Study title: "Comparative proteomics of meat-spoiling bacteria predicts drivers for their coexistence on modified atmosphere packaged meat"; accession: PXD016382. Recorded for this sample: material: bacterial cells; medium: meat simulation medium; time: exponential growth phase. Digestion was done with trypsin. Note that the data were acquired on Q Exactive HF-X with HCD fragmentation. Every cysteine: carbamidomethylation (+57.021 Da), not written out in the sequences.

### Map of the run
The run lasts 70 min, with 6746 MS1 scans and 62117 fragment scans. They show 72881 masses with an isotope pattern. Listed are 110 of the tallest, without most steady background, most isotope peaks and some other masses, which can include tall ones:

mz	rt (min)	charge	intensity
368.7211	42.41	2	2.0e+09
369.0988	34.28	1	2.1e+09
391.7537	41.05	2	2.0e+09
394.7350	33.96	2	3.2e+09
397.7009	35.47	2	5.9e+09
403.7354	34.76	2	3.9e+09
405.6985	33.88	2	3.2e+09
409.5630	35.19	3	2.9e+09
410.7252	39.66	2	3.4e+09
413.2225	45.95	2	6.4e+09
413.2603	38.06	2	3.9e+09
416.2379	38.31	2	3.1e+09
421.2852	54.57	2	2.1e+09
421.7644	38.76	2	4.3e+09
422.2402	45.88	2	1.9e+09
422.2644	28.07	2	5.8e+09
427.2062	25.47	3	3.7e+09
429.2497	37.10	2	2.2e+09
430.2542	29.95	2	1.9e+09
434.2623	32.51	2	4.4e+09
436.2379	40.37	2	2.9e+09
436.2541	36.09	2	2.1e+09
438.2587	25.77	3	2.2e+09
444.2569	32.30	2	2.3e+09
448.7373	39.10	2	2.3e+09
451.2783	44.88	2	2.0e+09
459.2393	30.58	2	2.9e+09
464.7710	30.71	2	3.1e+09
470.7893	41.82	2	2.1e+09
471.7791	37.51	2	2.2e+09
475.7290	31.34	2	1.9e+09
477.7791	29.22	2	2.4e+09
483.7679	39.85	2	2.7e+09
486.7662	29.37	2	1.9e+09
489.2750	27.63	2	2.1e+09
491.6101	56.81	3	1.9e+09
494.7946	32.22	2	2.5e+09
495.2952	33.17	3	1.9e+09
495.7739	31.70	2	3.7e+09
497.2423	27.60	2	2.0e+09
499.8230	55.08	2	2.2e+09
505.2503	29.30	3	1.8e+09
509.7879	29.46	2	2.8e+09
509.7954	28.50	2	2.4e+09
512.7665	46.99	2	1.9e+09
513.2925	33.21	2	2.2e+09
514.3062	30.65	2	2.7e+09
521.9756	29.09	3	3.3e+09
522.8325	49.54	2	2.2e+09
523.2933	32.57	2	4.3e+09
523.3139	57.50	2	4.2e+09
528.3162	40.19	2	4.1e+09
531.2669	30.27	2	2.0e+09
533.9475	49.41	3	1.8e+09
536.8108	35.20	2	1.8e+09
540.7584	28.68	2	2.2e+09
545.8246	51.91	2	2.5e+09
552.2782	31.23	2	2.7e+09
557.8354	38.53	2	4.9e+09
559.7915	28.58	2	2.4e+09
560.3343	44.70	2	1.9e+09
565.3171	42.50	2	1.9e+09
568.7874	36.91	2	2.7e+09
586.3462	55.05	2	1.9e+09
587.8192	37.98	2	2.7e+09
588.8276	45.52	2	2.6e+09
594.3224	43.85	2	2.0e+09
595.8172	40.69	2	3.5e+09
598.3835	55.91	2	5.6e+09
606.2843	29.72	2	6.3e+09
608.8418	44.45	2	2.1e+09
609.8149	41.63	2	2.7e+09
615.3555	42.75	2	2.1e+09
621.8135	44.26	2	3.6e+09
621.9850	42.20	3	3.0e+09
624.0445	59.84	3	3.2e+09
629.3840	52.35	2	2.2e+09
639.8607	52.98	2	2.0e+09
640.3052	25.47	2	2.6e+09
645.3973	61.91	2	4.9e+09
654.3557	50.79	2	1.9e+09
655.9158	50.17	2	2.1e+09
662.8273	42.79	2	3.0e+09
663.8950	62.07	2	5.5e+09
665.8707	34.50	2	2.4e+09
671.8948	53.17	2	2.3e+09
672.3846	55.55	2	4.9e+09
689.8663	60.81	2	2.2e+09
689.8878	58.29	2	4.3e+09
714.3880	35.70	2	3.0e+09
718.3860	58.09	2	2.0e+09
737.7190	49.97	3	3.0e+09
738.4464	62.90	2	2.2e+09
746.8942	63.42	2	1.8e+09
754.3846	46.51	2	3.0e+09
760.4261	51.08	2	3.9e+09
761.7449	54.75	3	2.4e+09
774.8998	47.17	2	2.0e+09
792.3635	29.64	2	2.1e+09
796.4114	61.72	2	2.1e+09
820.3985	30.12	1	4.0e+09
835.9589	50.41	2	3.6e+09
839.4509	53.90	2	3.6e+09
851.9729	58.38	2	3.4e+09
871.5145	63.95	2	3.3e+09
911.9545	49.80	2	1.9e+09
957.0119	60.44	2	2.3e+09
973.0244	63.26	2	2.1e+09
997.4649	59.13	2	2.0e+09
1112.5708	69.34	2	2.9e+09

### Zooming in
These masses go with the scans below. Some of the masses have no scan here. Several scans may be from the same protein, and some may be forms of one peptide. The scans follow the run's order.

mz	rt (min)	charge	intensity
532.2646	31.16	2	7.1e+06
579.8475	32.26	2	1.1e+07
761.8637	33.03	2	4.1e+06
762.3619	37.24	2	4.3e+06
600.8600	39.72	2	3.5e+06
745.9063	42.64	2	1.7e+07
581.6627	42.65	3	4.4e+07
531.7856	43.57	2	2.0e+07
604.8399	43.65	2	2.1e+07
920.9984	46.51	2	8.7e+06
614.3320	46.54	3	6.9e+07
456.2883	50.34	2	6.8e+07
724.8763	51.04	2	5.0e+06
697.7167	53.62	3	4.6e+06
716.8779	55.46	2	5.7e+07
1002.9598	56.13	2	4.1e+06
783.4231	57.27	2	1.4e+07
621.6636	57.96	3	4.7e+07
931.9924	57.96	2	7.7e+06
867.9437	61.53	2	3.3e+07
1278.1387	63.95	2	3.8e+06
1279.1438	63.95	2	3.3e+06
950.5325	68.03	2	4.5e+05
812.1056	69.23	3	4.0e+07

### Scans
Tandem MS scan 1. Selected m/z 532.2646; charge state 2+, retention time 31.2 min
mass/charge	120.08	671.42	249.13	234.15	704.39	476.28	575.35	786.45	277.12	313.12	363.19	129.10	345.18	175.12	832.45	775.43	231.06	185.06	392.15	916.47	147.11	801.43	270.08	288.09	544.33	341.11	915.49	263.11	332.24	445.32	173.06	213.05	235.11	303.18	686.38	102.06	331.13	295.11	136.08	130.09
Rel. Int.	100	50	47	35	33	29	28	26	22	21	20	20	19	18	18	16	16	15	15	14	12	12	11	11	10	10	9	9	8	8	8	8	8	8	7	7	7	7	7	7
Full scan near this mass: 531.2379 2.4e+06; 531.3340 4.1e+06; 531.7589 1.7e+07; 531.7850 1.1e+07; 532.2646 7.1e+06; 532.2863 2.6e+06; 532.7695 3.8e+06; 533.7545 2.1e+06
Fragment assignments: 102.06 [E immonium], 120.08 [F immonium], 175.12 [y1+], 235.11 [a2+], 263.11 [b2+], 303.18 [y2+], 392.15 [b3+], 544.33 [y4+], 801.43 [y6+]
Possible peptides:
  FDEQQIQR (prob. 90%)

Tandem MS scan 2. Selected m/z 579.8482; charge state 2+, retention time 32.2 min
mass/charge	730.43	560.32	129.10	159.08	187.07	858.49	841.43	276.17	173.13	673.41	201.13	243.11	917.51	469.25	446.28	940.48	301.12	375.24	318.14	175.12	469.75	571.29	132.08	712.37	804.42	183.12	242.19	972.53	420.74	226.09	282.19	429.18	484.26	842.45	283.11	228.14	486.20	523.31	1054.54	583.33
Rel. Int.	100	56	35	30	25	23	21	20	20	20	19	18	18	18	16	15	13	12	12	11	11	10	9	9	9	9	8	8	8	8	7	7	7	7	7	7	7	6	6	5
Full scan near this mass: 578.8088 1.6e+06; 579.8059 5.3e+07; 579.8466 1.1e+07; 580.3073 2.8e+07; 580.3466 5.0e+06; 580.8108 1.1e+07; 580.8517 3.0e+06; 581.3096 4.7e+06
Fragment assignments: 129.10 [y1-H2O+], 201.13 [y2-NH3+], 242.19 [b2+], 523.31 [y9++], 804.42 [y7+], 917.51 [y8+]
Possible peptides:
  LKLTQEEVAK (prob. 90%)
Likely interfering peptide: DANQGINAVTR (2+, m/z 579.81): 175.12 [y1+], 187.07 [b2+], 276.17 [y2+], 301.12 [b3+], 375.24 [y3+], 429.18 [b4+], 446.28 [y4+], 486.20 [b5+], 560.32 [y5+], 673.41 [y6+], 730.43 [y7+], 858.49 [y8+], 972.53 [y9+]

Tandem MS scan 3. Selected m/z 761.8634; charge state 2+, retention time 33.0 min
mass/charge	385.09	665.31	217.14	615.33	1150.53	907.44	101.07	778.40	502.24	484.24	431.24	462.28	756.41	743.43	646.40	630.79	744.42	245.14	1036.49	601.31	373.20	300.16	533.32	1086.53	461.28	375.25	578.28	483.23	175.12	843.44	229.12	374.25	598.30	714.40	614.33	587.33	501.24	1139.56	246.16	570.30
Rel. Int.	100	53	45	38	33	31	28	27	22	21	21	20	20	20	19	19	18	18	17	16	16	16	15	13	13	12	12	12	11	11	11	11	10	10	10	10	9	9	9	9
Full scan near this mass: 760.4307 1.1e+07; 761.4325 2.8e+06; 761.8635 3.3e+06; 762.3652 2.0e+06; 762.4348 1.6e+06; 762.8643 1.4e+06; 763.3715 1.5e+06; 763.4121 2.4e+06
Fragment assignments: 101.07 [Q immonium], 175.12 [y1+], 217.14 [a2+], 245.14 [b2+], 246.16 [y2+], 373.20 [b3+], 431.24 [y4+], 578.28 [y5+], 601.31 [y6-CH4SO+], 630.79 [y11-H2O++], 665.31 [y6+], 714.40 [y7-CH4SO+], 778.40 [y7+], 843.44 [y8-CH4SO+], 907.44 [y8+], 1036.49 [y9+], 1086.53 [y10-CH4SO+], 1150.53 [y10+]
Possible peptides:
  MLQNEEISM[Oxidation]GQAR (prob. 99%)

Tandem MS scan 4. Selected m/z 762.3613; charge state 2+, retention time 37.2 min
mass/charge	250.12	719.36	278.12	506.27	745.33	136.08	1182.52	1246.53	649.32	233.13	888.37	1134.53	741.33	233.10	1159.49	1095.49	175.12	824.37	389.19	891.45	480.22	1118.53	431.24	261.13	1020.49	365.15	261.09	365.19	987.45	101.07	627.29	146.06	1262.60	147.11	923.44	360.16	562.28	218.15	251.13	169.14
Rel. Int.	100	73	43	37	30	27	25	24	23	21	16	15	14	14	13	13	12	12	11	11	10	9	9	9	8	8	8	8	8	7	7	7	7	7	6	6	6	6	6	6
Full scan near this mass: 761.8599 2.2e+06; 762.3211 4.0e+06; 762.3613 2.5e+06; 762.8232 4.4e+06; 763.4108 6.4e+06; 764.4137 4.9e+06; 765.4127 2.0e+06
Fragment assignments: 101.07 [Q immonium], 175.12 [y1+], 233.13 [a2+], 261.13 [b2+], 389.19 [b3+], 431.24 [y4+], 562.28 [y5+], 649.32 [y6+], 891.45 [y8+], 1020.49 [y9+], 1134.53 [y10+], 1262.60 [y11+]
Possible peptides:
  M[Oxidation]LQNEEISMGQAR selected as M+1 (prob. 99%)

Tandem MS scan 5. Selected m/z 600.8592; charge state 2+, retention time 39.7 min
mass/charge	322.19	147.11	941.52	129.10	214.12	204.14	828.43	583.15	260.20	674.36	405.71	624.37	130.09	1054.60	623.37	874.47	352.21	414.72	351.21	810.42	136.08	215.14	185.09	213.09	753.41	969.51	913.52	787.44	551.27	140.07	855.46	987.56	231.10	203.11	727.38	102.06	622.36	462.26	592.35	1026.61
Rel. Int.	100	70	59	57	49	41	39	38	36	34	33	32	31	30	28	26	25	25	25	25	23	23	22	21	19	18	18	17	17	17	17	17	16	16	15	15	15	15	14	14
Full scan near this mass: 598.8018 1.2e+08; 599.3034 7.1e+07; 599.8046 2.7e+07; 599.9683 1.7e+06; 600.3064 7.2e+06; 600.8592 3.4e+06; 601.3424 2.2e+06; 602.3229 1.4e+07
Fragment assignments: 102.06 [E immonium], 129.10 [y1-H2O+], 130.09 [y1-NH3+], 147.11 [y1+], 260.20 [y2+], 405.71 [b8-H2O++], 414.72 [b8++], 462.26 [b9-H2O++], 592.35 [prec-NH3++], 727.38 [b7+], 810.42 [b8-H2O+], 828.43 [b8+], 913.52 [a9+], 941.52 [b9+], 1026.61 [a10+], 1054.60 [b10+]
Possible peptides:
  RAEEAGITLIK (prob. 90%)

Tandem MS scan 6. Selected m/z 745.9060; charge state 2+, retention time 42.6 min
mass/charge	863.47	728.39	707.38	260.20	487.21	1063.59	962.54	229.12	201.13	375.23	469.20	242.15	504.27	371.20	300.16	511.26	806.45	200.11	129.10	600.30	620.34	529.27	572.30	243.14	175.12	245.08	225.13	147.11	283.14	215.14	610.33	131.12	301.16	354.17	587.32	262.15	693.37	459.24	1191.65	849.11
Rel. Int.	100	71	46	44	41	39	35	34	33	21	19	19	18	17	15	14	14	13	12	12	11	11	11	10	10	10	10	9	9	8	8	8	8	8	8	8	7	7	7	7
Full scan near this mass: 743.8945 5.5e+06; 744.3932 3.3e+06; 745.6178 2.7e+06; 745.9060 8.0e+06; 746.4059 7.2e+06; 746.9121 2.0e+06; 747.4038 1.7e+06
Fragment assignments: 175.12 [y1+], 200.11 [internal AQ], 201.13 [a2+], 229.12 [b2+], 262.15 [y2+], 283.14 [internal AQT-H2O], 300.16 [b3+], 301.16 [internal AQT], 511.26 [b5-H2O+], 529.27 [b5+], 587.32 [y12-H2O++], 610.33 [b6-H2O+], 620.34 [y6+], 707.38 [y7+], 806.45 [y8+], 863.47 [y9+], 962.54 [y10+], 1063.59 [y11+], 1191.65 [y12+]
Possible peptides:
  DIAQTVGVSSATVSR (prob. 99%)

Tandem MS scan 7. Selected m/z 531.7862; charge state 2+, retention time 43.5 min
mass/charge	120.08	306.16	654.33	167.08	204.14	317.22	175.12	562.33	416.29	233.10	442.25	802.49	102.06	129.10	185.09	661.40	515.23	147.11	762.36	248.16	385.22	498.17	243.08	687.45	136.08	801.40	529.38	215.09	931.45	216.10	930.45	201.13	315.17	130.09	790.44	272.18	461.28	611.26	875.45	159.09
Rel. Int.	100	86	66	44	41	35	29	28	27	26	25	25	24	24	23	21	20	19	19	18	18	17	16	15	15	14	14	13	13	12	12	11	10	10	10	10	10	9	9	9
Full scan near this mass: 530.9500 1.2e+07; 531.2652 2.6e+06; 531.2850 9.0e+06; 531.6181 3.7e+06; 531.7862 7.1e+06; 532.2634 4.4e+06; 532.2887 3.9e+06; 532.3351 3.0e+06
Fragment assignments: 102.06 [a1+], 129.10 [y1-H2O+], 130.09 [y1-NH3+], 147.11 [y1+], 204.14 [y2+], 233.10 [a2+], 243.08 [b2-H2O+], 317.22 [y3+], 416.29 [y4+], 529.38 [y5+], 687.45 [y7+]
Possible peptides:
  EMDGTIVLGK (prob. 99%)
Likely interfering peptide: RLDGPDFEVTNVTK (3+, m/z 530.95): 248.16 [y2+], 385.22 [b3+], 442.25 [b4+], 461.28 [y4+], 562.33 [y5+], 654.33 [b6+], 661.40 [y6+], 790.44 [y7+], 801.40 [b7+], 930.45 [b8+]

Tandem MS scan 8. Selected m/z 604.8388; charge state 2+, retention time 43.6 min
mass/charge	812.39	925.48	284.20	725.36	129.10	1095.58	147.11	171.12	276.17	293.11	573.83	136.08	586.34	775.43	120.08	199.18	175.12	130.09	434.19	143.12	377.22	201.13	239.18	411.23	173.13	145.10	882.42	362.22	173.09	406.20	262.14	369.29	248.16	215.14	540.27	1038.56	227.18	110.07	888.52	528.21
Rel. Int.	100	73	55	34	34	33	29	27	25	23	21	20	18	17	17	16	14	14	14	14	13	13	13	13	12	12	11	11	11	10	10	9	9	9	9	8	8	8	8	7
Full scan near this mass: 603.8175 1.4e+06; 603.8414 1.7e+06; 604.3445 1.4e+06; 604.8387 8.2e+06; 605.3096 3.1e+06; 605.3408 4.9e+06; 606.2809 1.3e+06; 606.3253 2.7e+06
Fragment assignments: 129.10 [y1-H2O+], 130.09 [y1-NH3+], 136.08 [Y immonium], 143.12 [a2+], 147.11 [y1+], 171.12 [b2+], 173.13 [internal LS-CO], 199.18 [internal IL-CO], 201.13 [internal LS], 227.18 [internal IL], 248.16 [y2+], 284.20 [b3+], 411.23 [y3+], 540.27 [y4+], 725.36 [y6+], 812.39 [y7+], 925.48 [y8+], 1038.56 [y9+], 1095.58 [y10+]
Possible peptides:
  IGILSGQEYTK (prob. 99%)

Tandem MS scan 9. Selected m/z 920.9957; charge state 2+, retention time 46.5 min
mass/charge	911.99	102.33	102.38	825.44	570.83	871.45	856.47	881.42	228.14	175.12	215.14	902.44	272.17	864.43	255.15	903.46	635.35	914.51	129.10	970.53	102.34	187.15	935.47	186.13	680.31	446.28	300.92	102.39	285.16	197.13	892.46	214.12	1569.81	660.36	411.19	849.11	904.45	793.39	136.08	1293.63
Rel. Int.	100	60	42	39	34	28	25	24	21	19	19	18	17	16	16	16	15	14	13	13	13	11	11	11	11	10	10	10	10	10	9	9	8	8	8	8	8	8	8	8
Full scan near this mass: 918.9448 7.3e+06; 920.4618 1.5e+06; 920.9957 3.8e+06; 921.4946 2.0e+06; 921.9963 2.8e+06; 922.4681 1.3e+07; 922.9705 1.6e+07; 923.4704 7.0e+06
Fragment assignments: 136.08 [Y immonium], 175.12 [y1+], 215.14 [a2+], 255.15 [y2-NH3+], 272.17 [y2+], 570.83 [y9++], 635.35 [y10++], 660.36 [y5+], 825.44 [b14-NH3++], 856.47 [y14++], 871.45 [y7+], 911.99 [prec-H2O++], 970.53 [b8+], 1569.81 [b13+]
Possible peptides:
  EISLEEIRPNPYQPR (prob. 99%)

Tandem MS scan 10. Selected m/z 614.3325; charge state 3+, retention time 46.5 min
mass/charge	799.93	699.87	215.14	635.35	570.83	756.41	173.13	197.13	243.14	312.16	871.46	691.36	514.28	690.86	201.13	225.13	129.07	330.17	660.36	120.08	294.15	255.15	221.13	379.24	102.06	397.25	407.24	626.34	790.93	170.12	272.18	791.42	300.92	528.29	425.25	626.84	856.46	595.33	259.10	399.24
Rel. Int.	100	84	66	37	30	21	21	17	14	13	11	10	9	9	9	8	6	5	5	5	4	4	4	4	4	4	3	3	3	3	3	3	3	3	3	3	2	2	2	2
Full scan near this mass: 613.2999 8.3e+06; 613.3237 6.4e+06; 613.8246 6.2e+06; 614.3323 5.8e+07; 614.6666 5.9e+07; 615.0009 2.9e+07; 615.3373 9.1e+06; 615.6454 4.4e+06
The same neutral mass as scan 9, in a different charge state and at about the same time. The peaks in common include scan 9's y2+, y5+, y7+, y9++, y10++ and y14++.
Fragment assignments: 102.06 [a1+], 173.13 [internal IS-CO], 201.13 [internal IS], 215.14 [a2+], 225.13 [b2-H2O+], 243.14 [b2+], 255.15 [y2-NH3+], 259.10 [internal EE], 272.18 [y2+], 312.16 [b3-H2O+], 330.17 [b3+], 399.24 [internal EIR], 425.25 [b4-H2O+], 514.28 [y8++], 570.83 [y9++], 626.34 [y10-H2O++], 626.84 [y10-NH3++], 635.35 [y10++], 660.36 [y5+], 690.86 [y11-H2O++], 691.36 [y11-NH3++], 699.87 [y11++], 756.41 [y12++], 791.42 [y13-NH3++], 799.93 [y13++], 856.46 [y14++], 871.46 [y7+]
Possible peptides:
  EISLEEIRPNPYQPR (prob. 99%)

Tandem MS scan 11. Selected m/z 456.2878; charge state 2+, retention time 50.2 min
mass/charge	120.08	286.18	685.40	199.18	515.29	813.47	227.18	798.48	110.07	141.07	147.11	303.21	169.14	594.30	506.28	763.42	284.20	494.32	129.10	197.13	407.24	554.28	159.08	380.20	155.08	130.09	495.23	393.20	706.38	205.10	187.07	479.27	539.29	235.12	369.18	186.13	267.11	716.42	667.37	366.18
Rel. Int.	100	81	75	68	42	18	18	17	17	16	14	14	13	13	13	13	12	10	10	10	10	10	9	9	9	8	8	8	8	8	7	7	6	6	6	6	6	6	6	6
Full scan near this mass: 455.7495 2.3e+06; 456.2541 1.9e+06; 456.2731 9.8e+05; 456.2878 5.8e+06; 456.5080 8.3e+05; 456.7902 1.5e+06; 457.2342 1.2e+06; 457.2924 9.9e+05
Fragment assignments: 129.10 [y1-H2O+], 130.09 [y1-NH3+], 147.11 [y1+], 199.18 [a2+], 227.18 [b2+], 284.20 [b3+], 286.18 [y3-NH3+], 303.21 [y3+], 369.18 [internal PDGV], 515.29 [y5+], 685.40 [y7+], 798.48 [y8+]
Possible peptides:
  LLGLPDGVK (prob. 99%)

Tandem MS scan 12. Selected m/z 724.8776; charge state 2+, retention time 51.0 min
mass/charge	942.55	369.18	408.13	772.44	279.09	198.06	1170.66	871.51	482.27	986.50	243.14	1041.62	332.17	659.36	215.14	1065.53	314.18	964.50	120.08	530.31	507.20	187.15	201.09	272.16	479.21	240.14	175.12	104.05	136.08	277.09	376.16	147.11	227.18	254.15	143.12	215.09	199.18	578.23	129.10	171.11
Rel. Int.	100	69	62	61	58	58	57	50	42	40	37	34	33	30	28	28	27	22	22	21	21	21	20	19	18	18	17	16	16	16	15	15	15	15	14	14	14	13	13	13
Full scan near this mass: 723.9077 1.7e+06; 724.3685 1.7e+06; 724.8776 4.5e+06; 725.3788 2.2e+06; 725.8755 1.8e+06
Fragment assignments: 104.05 [M immonium], 143.12 [internal VA-CO], 171.11 [internal VA], 175.12 [y1+], 215.09 [b2-CH4SO+], 215.14 [internal LE-CO], 243.14 [internal LE], 277.09 [internal M[Oxidation]E], 279.09 [b2+], 376.16 [internal M[Oxidation]EV], 408.13 [b3+], 479.21 [a4+], 507.20 [b4+], 530.31 [y4+], 578.23 [b5+], 659.36 [y5+], 772.44 [y6+], 871.51 [y7+], 942.55 [y8+], 1041.62 [y9+], 1170.66 [y10+]
Possible peptides:
  MM[Oxidation]EVAVLENLQR (prob. 50%)
  M[Oxidation]MEVAVLENLQR (prob. 45%)
Too few site-determining ions to place the modification firmly.

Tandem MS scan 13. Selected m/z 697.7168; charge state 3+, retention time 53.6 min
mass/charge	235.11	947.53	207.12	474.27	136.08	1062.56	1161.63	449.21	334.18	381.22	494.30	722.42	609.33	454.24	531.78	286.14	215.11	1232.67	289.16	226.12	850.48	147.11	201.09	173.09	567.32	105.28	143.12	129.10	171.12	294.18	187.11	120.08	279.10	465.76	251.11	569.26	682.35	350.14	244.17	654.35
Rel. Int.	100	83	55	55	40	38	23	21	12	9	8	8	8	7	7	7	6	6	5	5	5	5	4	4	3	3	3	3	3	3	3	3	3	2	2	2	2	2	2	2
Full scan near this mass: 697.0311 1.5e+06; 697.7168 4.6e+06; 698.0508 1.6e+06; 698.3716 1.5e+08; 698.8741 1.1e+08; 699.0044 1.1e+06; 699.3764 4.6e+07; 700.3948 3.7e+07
Fragment assignments: no ion series assigned
Possible peptides: no peptide assigned

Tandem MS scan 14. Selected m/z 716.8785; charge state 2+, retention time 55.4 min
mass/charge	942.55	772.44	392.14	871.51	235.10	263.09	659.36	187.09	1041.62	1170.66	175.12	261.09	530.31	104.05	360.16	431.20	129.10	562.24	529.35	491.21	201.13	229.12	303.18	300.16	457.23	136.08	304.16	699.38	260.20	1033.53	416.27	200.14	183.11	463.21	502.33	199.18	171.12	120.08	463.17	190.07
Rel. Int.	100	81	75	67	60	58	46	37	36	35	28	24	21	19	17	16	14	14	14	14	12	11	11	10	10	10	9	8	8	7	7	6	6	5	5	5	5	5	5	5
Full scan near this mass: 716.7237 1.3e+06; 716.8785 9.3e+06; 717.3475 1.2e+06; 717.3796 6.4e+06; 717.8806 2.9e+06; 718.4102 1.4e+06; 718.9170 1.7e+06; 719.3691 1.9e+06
Fragment assignments: 104.05 [M immonium], 171.12 [internal VA], 175.12 [y1+], 201.13 [internal EV-CO], 229.12 [internal EV], 235.10 [a2+], 261.09 [internal ME], 263.09 [b2+], 300.16 [internal EVA], 303.18 [y2+], 360.16 [internal MEV], 392.14 [b3+], 416.27 [y3+], 431.20 [internal MEVA], 463.21 [a4+], 491.21 [b4+], 530.31 [y4+], 562.24 [b5+], 659.36 [y5+], 772.44 [y6+], 871.51 [y7+], 942.55 [y8+], 1041.62 [y9+], 1170.66 [y10+]
Possible peptides:
  MMEVAVLENLQR (prob. 99%)

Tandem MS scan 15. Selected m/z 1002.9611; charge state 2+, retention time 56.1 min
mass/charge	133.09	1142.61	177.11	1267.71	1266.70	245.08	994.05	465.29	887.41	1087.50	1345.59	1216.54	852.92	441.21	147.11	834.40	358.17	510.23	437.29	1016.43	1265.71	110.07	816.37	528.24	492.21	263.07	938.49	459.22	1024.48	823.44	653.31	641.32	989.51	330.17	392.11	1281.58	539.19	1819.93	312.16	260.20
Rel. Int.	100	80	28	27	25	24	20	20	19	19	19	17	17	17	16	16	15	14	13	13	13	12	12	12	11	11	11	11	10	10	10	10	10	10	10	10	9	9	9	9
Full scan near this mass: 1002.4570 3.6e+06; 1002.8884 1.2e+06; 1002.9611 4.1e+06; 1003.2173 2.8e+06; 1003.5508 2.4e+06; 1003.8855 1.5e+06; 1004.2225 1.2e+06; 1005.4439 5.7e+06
Fragment assignments: 147.11 [y1+], 245.08 [b2+], 330.17 [a3+], 358.17 [b3+], 441.21 [b4-H2O+], 459.22 [b4+], 528.24 [b5-H2O+], 641.32 [b6-H2O+], 653.31 [y5+], 816.37 [y6+], 887.41 [y7+], 1087.50 [y9+], 1216.54 [y10+], 1281.58 [y11-CH4SO+], 1345.59 [y11+]
Possible peptides:
  EDLTSLEEAEAYDM[Oxidation]LMK selected as M+1 (prob. 60%)
  EDLTSLEEAEAYDMLM[Oxidation]K selected as M+1 (prob. 40%)
Too few site-determining ions to place the modification firmly.

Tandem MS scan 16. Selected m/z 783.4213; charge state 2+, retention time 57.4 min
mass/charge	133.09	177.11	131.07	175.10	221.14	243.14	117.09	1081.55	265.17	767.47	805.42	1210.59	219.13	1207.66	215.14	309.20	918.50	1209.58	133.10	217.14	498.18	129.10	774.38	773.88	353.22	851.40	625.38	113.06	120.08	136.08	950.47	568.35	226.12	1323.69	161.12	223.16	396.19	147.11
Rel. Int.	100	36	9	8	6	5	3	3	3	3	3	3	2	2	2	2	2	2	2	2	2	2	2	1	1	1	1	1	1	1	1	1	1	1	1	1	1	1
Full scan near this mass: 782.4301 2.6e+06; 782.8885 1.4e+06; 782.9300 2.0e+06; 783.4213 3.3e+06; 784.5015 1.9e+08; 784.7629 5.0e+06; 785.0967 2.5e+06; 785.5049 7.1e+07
Fragment assignments: 136.08 [Y immonium], 215.14 [a2+], 243.14 [b2+], 805.42 [y7+], 918.50 [y8+], 1081.55 [y9+], 1210.59 [y10+], 1323.69 [y11+]
Possible peptides:
  IEIEYLSVDDLTR (prob. 90%)

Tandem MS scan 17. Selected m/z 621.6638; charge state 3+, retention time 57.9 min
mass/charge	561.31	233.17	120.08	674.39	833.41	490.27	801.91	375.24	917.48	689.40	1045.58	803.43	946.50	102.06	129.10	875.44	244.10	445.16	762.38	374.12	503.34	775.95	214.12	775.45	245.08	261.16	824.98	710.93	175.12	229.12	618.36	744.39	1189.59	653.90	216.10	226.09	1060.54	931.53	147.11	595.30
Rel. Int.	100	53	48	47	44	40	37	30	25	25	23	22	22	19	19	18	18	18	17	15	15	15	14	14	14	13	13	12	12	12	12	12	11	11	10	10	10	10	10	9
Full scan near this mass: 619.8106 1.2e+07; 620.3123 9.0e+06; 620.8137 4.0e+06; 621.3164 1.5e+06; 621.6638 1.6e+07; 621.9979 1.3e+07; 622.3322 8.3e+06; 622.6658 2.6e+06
Fragment assignments: 102.06 [E immonium], 120.08 [F immonium], 175.12 [y1+], 216.10 [internal NE-CO], 226.09 [internal NE-H2O], 233.17 [internal IF-CO], 244.10 [internal NE], 245.08 [internal DE], 261.16 [internal IF], 374.12 [internal DEE], 375.24 [y3+], 445.16 [internal DEEA], 490.27 [y4+], 561.31 [y5+], 595.30 [b10++], 674.39 [y6+], 762.38 [b6+], 803.43 [y7+], 833.41 [b7+], 917.48 [y8+], 946.50 [b8+], 1060.54 [b9+], 1189.59 [b10+]
Possible peptides:
  KIFDEEALNELADSIR (prob. 99%)

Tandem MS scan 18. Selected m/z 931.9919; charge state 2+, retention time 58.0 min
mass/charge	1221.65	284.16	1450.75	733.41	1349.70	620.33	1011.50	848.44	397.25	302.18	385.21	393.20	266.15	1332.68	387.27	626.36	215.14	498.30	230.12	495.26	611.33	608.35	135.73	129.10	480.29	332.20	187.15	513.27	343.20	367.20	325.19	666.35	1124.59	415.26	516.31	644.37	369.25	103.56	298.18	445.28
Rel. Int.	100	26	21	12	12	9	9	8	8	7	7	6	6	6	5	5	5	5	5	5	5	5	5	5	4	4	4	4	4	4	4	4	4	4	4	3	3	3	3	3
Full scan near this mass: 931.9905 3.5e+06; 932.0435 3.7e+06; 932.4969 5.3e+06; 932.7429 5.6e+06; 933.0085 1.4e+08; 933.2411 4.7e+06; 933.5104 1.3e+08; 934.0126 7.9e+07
Fragment assignments: no ion series assigned
Possible peptides:
  KIFDEEALNELADSIR (prob. 60%)
  another sequence or form (prob. 40%)

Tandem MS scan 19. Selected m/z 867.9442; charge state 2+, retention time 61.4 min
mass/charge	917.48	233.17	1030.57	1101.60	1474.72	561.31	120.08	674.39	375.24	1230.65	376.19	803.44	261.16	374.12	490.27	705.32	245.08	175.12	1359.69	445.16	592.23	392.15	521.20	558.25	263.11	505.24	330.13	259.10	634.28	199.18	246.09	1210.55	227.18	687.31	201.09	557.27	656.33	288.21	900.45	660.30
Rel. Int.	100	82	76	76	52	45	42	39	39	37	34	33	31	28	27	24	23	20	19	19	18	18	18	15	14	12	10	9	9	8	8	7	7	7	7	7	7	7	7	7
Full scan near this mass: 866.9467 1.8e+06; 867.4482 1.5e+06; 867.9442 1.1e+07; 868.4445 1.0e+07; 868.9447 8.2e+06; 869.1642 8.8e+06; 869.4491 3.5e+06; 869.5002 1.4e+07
Compared with scan 17, this peptide measures about 128.10 Da lighter. The peaks in common include scan 17's y1+, y3+, y4+, y5+, y6+, y7+ and y8+. Moved by the same mass: scan 17's b6+ to 634.28 (b5+ here), b7+ to 705.32 (b6+ here).
Fragment assignments: 120.08 [F immonium], 175.12 [y1+], 201.09 [internal EA], 233.17 [a2+], 245.08 [internal DE], 259.10 [internal EE], 261.16 [b2+], 263.11 [internal FD], 288.21 [y2+], 330.13 [internal EEA], 374.12 [internal DEE], 375.24 [y3+], 376.19 [b3+], 392.15 [internal FDE], 445.16 [internal DEEA], 490.27 [y4+], 505.24 [b4+], 521.20 [internal FDEE], 561.31 [y5+], 634.28 [b5+], 674.39 [y6+], 687.31 [b6-H2O+], 705.32 [b6+], 803.44 [y7+], 900.45 [y8-NH3+], 917.48 [y8+], 1030.57 [y9+], 1101.60 [y10+], 1230.65 [y11+], 1359.69 [y12+], 1474.72 [y13+]
Possible peptides:
  IFDEEALNELADSIR (prob. 99%)

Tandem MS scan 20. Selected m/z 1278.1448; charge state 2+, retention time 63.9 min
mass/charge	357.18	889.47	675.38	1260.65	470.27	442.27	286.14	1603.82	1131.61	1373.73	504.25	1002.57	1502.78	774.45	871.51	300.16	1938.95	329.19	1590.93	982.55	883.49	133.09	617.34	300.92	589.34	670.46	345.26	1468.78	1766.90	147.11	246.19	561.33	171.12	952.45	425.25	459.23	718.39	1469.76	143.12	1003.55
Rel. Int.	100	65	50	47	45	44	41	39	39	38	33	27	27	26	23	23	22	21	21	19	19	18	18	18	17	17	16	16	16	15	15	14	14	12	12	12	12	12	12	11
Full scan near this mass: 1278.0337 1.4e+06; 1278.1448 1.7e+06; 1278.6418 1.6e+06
Fragment assignments: 143.12 [a2+], 147.11 [y1+], 171.12 [b2+], 246.19 [y2+], 286.14 [b3+], 300.16 [internal IDA], 329.19 [a4+], 345.26 [y3+], 357.18 [b4+], 442.27 [a5+], 470.27 [b5+], 561.33 [y5+], 589.34 [a6+], 617.34 [b6+], 675.38 [y6+], 774.45 [y7+], 889.47 [y8+], 952.45 [b9+], 1002.57 [y9+], 1131.61 [y10+], 1260.65 [y11+], 1373.73 [y12+], 1502.78 [y13+], 1603.82 [y14+], 1766.90 [y15+], 1938.95 [y17+]
Possible peptides:
  GIDALFGDYTELEEIDVNSEVVK (prob. 99%)

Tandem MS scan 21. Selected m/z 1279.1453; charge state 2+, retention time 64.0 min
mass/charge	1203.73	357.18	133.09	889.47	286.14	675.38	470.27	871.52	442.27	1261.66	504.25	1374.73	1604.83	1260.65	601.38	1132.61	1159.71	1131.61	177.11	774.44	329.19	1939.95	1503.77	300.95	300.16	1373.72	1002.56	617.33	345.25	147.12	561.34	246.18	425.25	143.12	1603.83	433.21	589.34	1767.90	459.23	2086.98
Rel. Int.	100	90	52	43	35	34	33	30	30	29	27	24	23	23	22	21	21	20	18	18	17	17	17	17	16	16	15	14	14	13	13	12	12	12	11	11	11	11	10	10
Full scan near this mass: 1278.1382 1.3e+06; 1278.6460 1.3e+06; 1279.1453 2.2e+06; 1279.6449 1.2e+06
Fragment assignments: 143.12 [a2+], 147.12 [y1+], 246.18 [y2+], 286.14 [b3+], 300.16 [internal IDA], 329.19 [a4+], 345.25 [y3+], 357.18 [b4+], 433.21 [internal LFGD], 442.27 [a5+], 470.27 [b5+], 589.34 [a6+], 617.33 [b6+], 675.38 [y6+], 774.44 [y7+], 889.47 [y8+], 1002.56 [y9+], 1131.61 [y10+], 1132.61 [y10+ isotope], 1260.65 [y11+], 1261.66 [y11+ isotope], 1373.72 [y12+], 1374.73 [y12+ isotope], 1603.83 [y14+], 1604.83 [y14+ isotope]
Possible peptides:
  GIDALFGDYTELEEIDVNSEVVK selected as M+2 (prob. 99%)

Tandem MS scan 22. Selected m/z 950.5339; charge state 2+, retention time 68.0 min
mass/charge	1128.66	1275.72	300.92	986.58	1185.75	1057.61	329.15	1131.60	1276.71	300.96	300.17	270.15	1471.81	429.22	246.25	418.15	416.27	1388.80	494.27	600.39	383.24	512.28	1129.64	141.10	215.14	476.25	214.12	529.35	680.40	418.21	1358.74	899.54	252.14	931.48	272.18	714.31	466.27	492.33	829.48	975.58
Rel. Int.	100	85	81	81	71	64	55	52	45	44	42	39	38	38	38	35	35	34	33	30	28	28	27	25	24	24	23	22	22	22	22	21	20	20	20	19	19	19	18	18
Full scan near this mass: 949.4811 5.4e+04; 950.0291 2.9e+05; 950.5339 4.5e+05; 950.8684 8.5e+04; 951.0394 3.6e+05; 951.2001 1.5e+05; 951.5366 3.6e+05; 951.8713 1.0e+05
Fragment assignments: 215.14 [a2+], 252.14 [internal PTA-H2O], 270.15 [internal PTA], 383.24 [internal LPTA], 416.27 [y4+], 494.27 [b5-H2O+], 512.28 [b5+], 529.35 [y5+], 600.39 [y6+], 829.48 [y17++], 899.54 [y9+], 986.58 [y10+], 1057.61 [y11+], 1128.66 [y12+], 1275.72 [y13+], 1388.80 [y14+]
Possible peptides:
  ELPTALFAASDALAIGALR (prob. 90%)

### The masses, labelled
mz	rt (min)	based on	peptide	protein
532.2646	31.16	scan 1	FDEQQIQR	LacI family transcriptional regulator (A0A2R8A2T3)
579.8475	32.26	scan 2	LKLTQEEVAK	ParB/RepB/Spo0J family partition protein (A0AAW8RDI1)
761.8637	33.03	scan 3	MLQNEEISM[Oxidation]GQAR	ParB/RepB/Spo0J family partition protein (A0AAW8RDI1)
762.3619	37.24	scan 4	M[Oxidation]LQNEEISMGQAR selected as M+1	ParB/RepB/Spo0J family partition protein (A0AAW8RDI1)
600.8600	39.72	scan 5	RAEEAGITLIK	LacI family transcriptional regulator (A0A2R8A2T3)
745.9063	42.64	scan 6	DIAQTVGVSSATVSR	LacI family transcriptional regulator (A0A2R8A2T3)
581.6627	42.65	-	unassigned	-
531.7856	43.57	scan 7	EMDGTIVLGK	LacI family transcriptional regulator (A0A2R8A2T3)
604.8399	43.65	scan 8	IGILSGQEYTK	LacI family transcriptional regulator (A0A2R8A2T3)
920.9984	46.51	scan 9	EISLEEIRPNPYQPR	ParB/RepB/Spo0J family partition protein (A0AAW8RDI1)
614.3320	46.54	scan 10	EISLEEIRPNPYQPR	ParB/RepB/Spo0J family partition protein (A0AAW8RDI1)
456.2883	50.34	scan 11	LLGLPDGVK	ParB/RepB/Spo0J family partition protein (A0AAW8RDI1)
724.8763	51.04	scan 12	MM[Oxidation]EVAVLENLQR (site uncertain)	ParB/RepB/Spo0J family partition protein (A0AAW8RDI1)
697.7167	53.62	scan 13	unassigned	-
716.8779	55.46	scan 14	MMEVAVLENLQR	ParB/RepB/Spo0J family partition protein (A0AAW8RDI1)
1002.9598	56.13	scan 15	EDLTSLEEAEAYDM[Oxidation]LMK selected as M+1 (site uncertain)	ParB/RepB/Spo0J family partition protein (A0AAW8RDI1)
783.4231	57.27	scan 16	IEIEYLSVDDLTR	ParB/RepB/Spo0J family partition protein (A0AAW8RDI1)
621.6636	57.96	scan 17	KIFDEEALNELADSIR	ParB/RepB/Spo0J family partition protein (A0AAW8RDI1)
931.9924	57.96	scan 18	KIFDEEALNELADSIR (uncertain)	ParB/RepB/Spo0J family partition protein (A0AAW8RDI1), if the peptide is right
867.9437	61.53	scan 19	IFDEEALNELADSIR	ParB/RepB/Spo0J family partition protein (A0AAW8RDI1)
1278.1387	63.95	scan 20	GIDALFGDYTELEEIDVNSEVVK	ParB/RepB/Spo0J family partition protein (A0AAW8RDI1)
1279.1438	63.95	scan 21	GIDALFGDYTELEEIDVNSEVVK selected as M+2	ParB/RepB/Spo0J family partition protein (A0AAW8RDI1)
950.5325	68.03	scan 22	ELPTALFAASDALAIGALR	LacI family transcriptional regulator (A0A2R8A2T3)
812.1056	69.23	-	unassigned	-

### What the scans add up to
- Scans 1, 5, 6, 7, 8 and 22: 6 peptides of LacI family transcriptional regulator (CKN69_06405, A0A2R8A2T3). These scans cover residues 9-23, 91-101, 111-128, 174-184 and 236-254 of its 330 residues.
- Scans 2, 3, 4, 9, 10, 11, 12, 14, 15, 16, 17, 19, 20 and 21: 10 peptides of ParB/RepB/Spo0J family partition protein (MX635_09095, A0AAW8RDI1). These scans cover residues 12-65, 115-143, 145-154, 169-177, 179-191 and 272-284 of its 296 residues. Scan 18 may belong here too.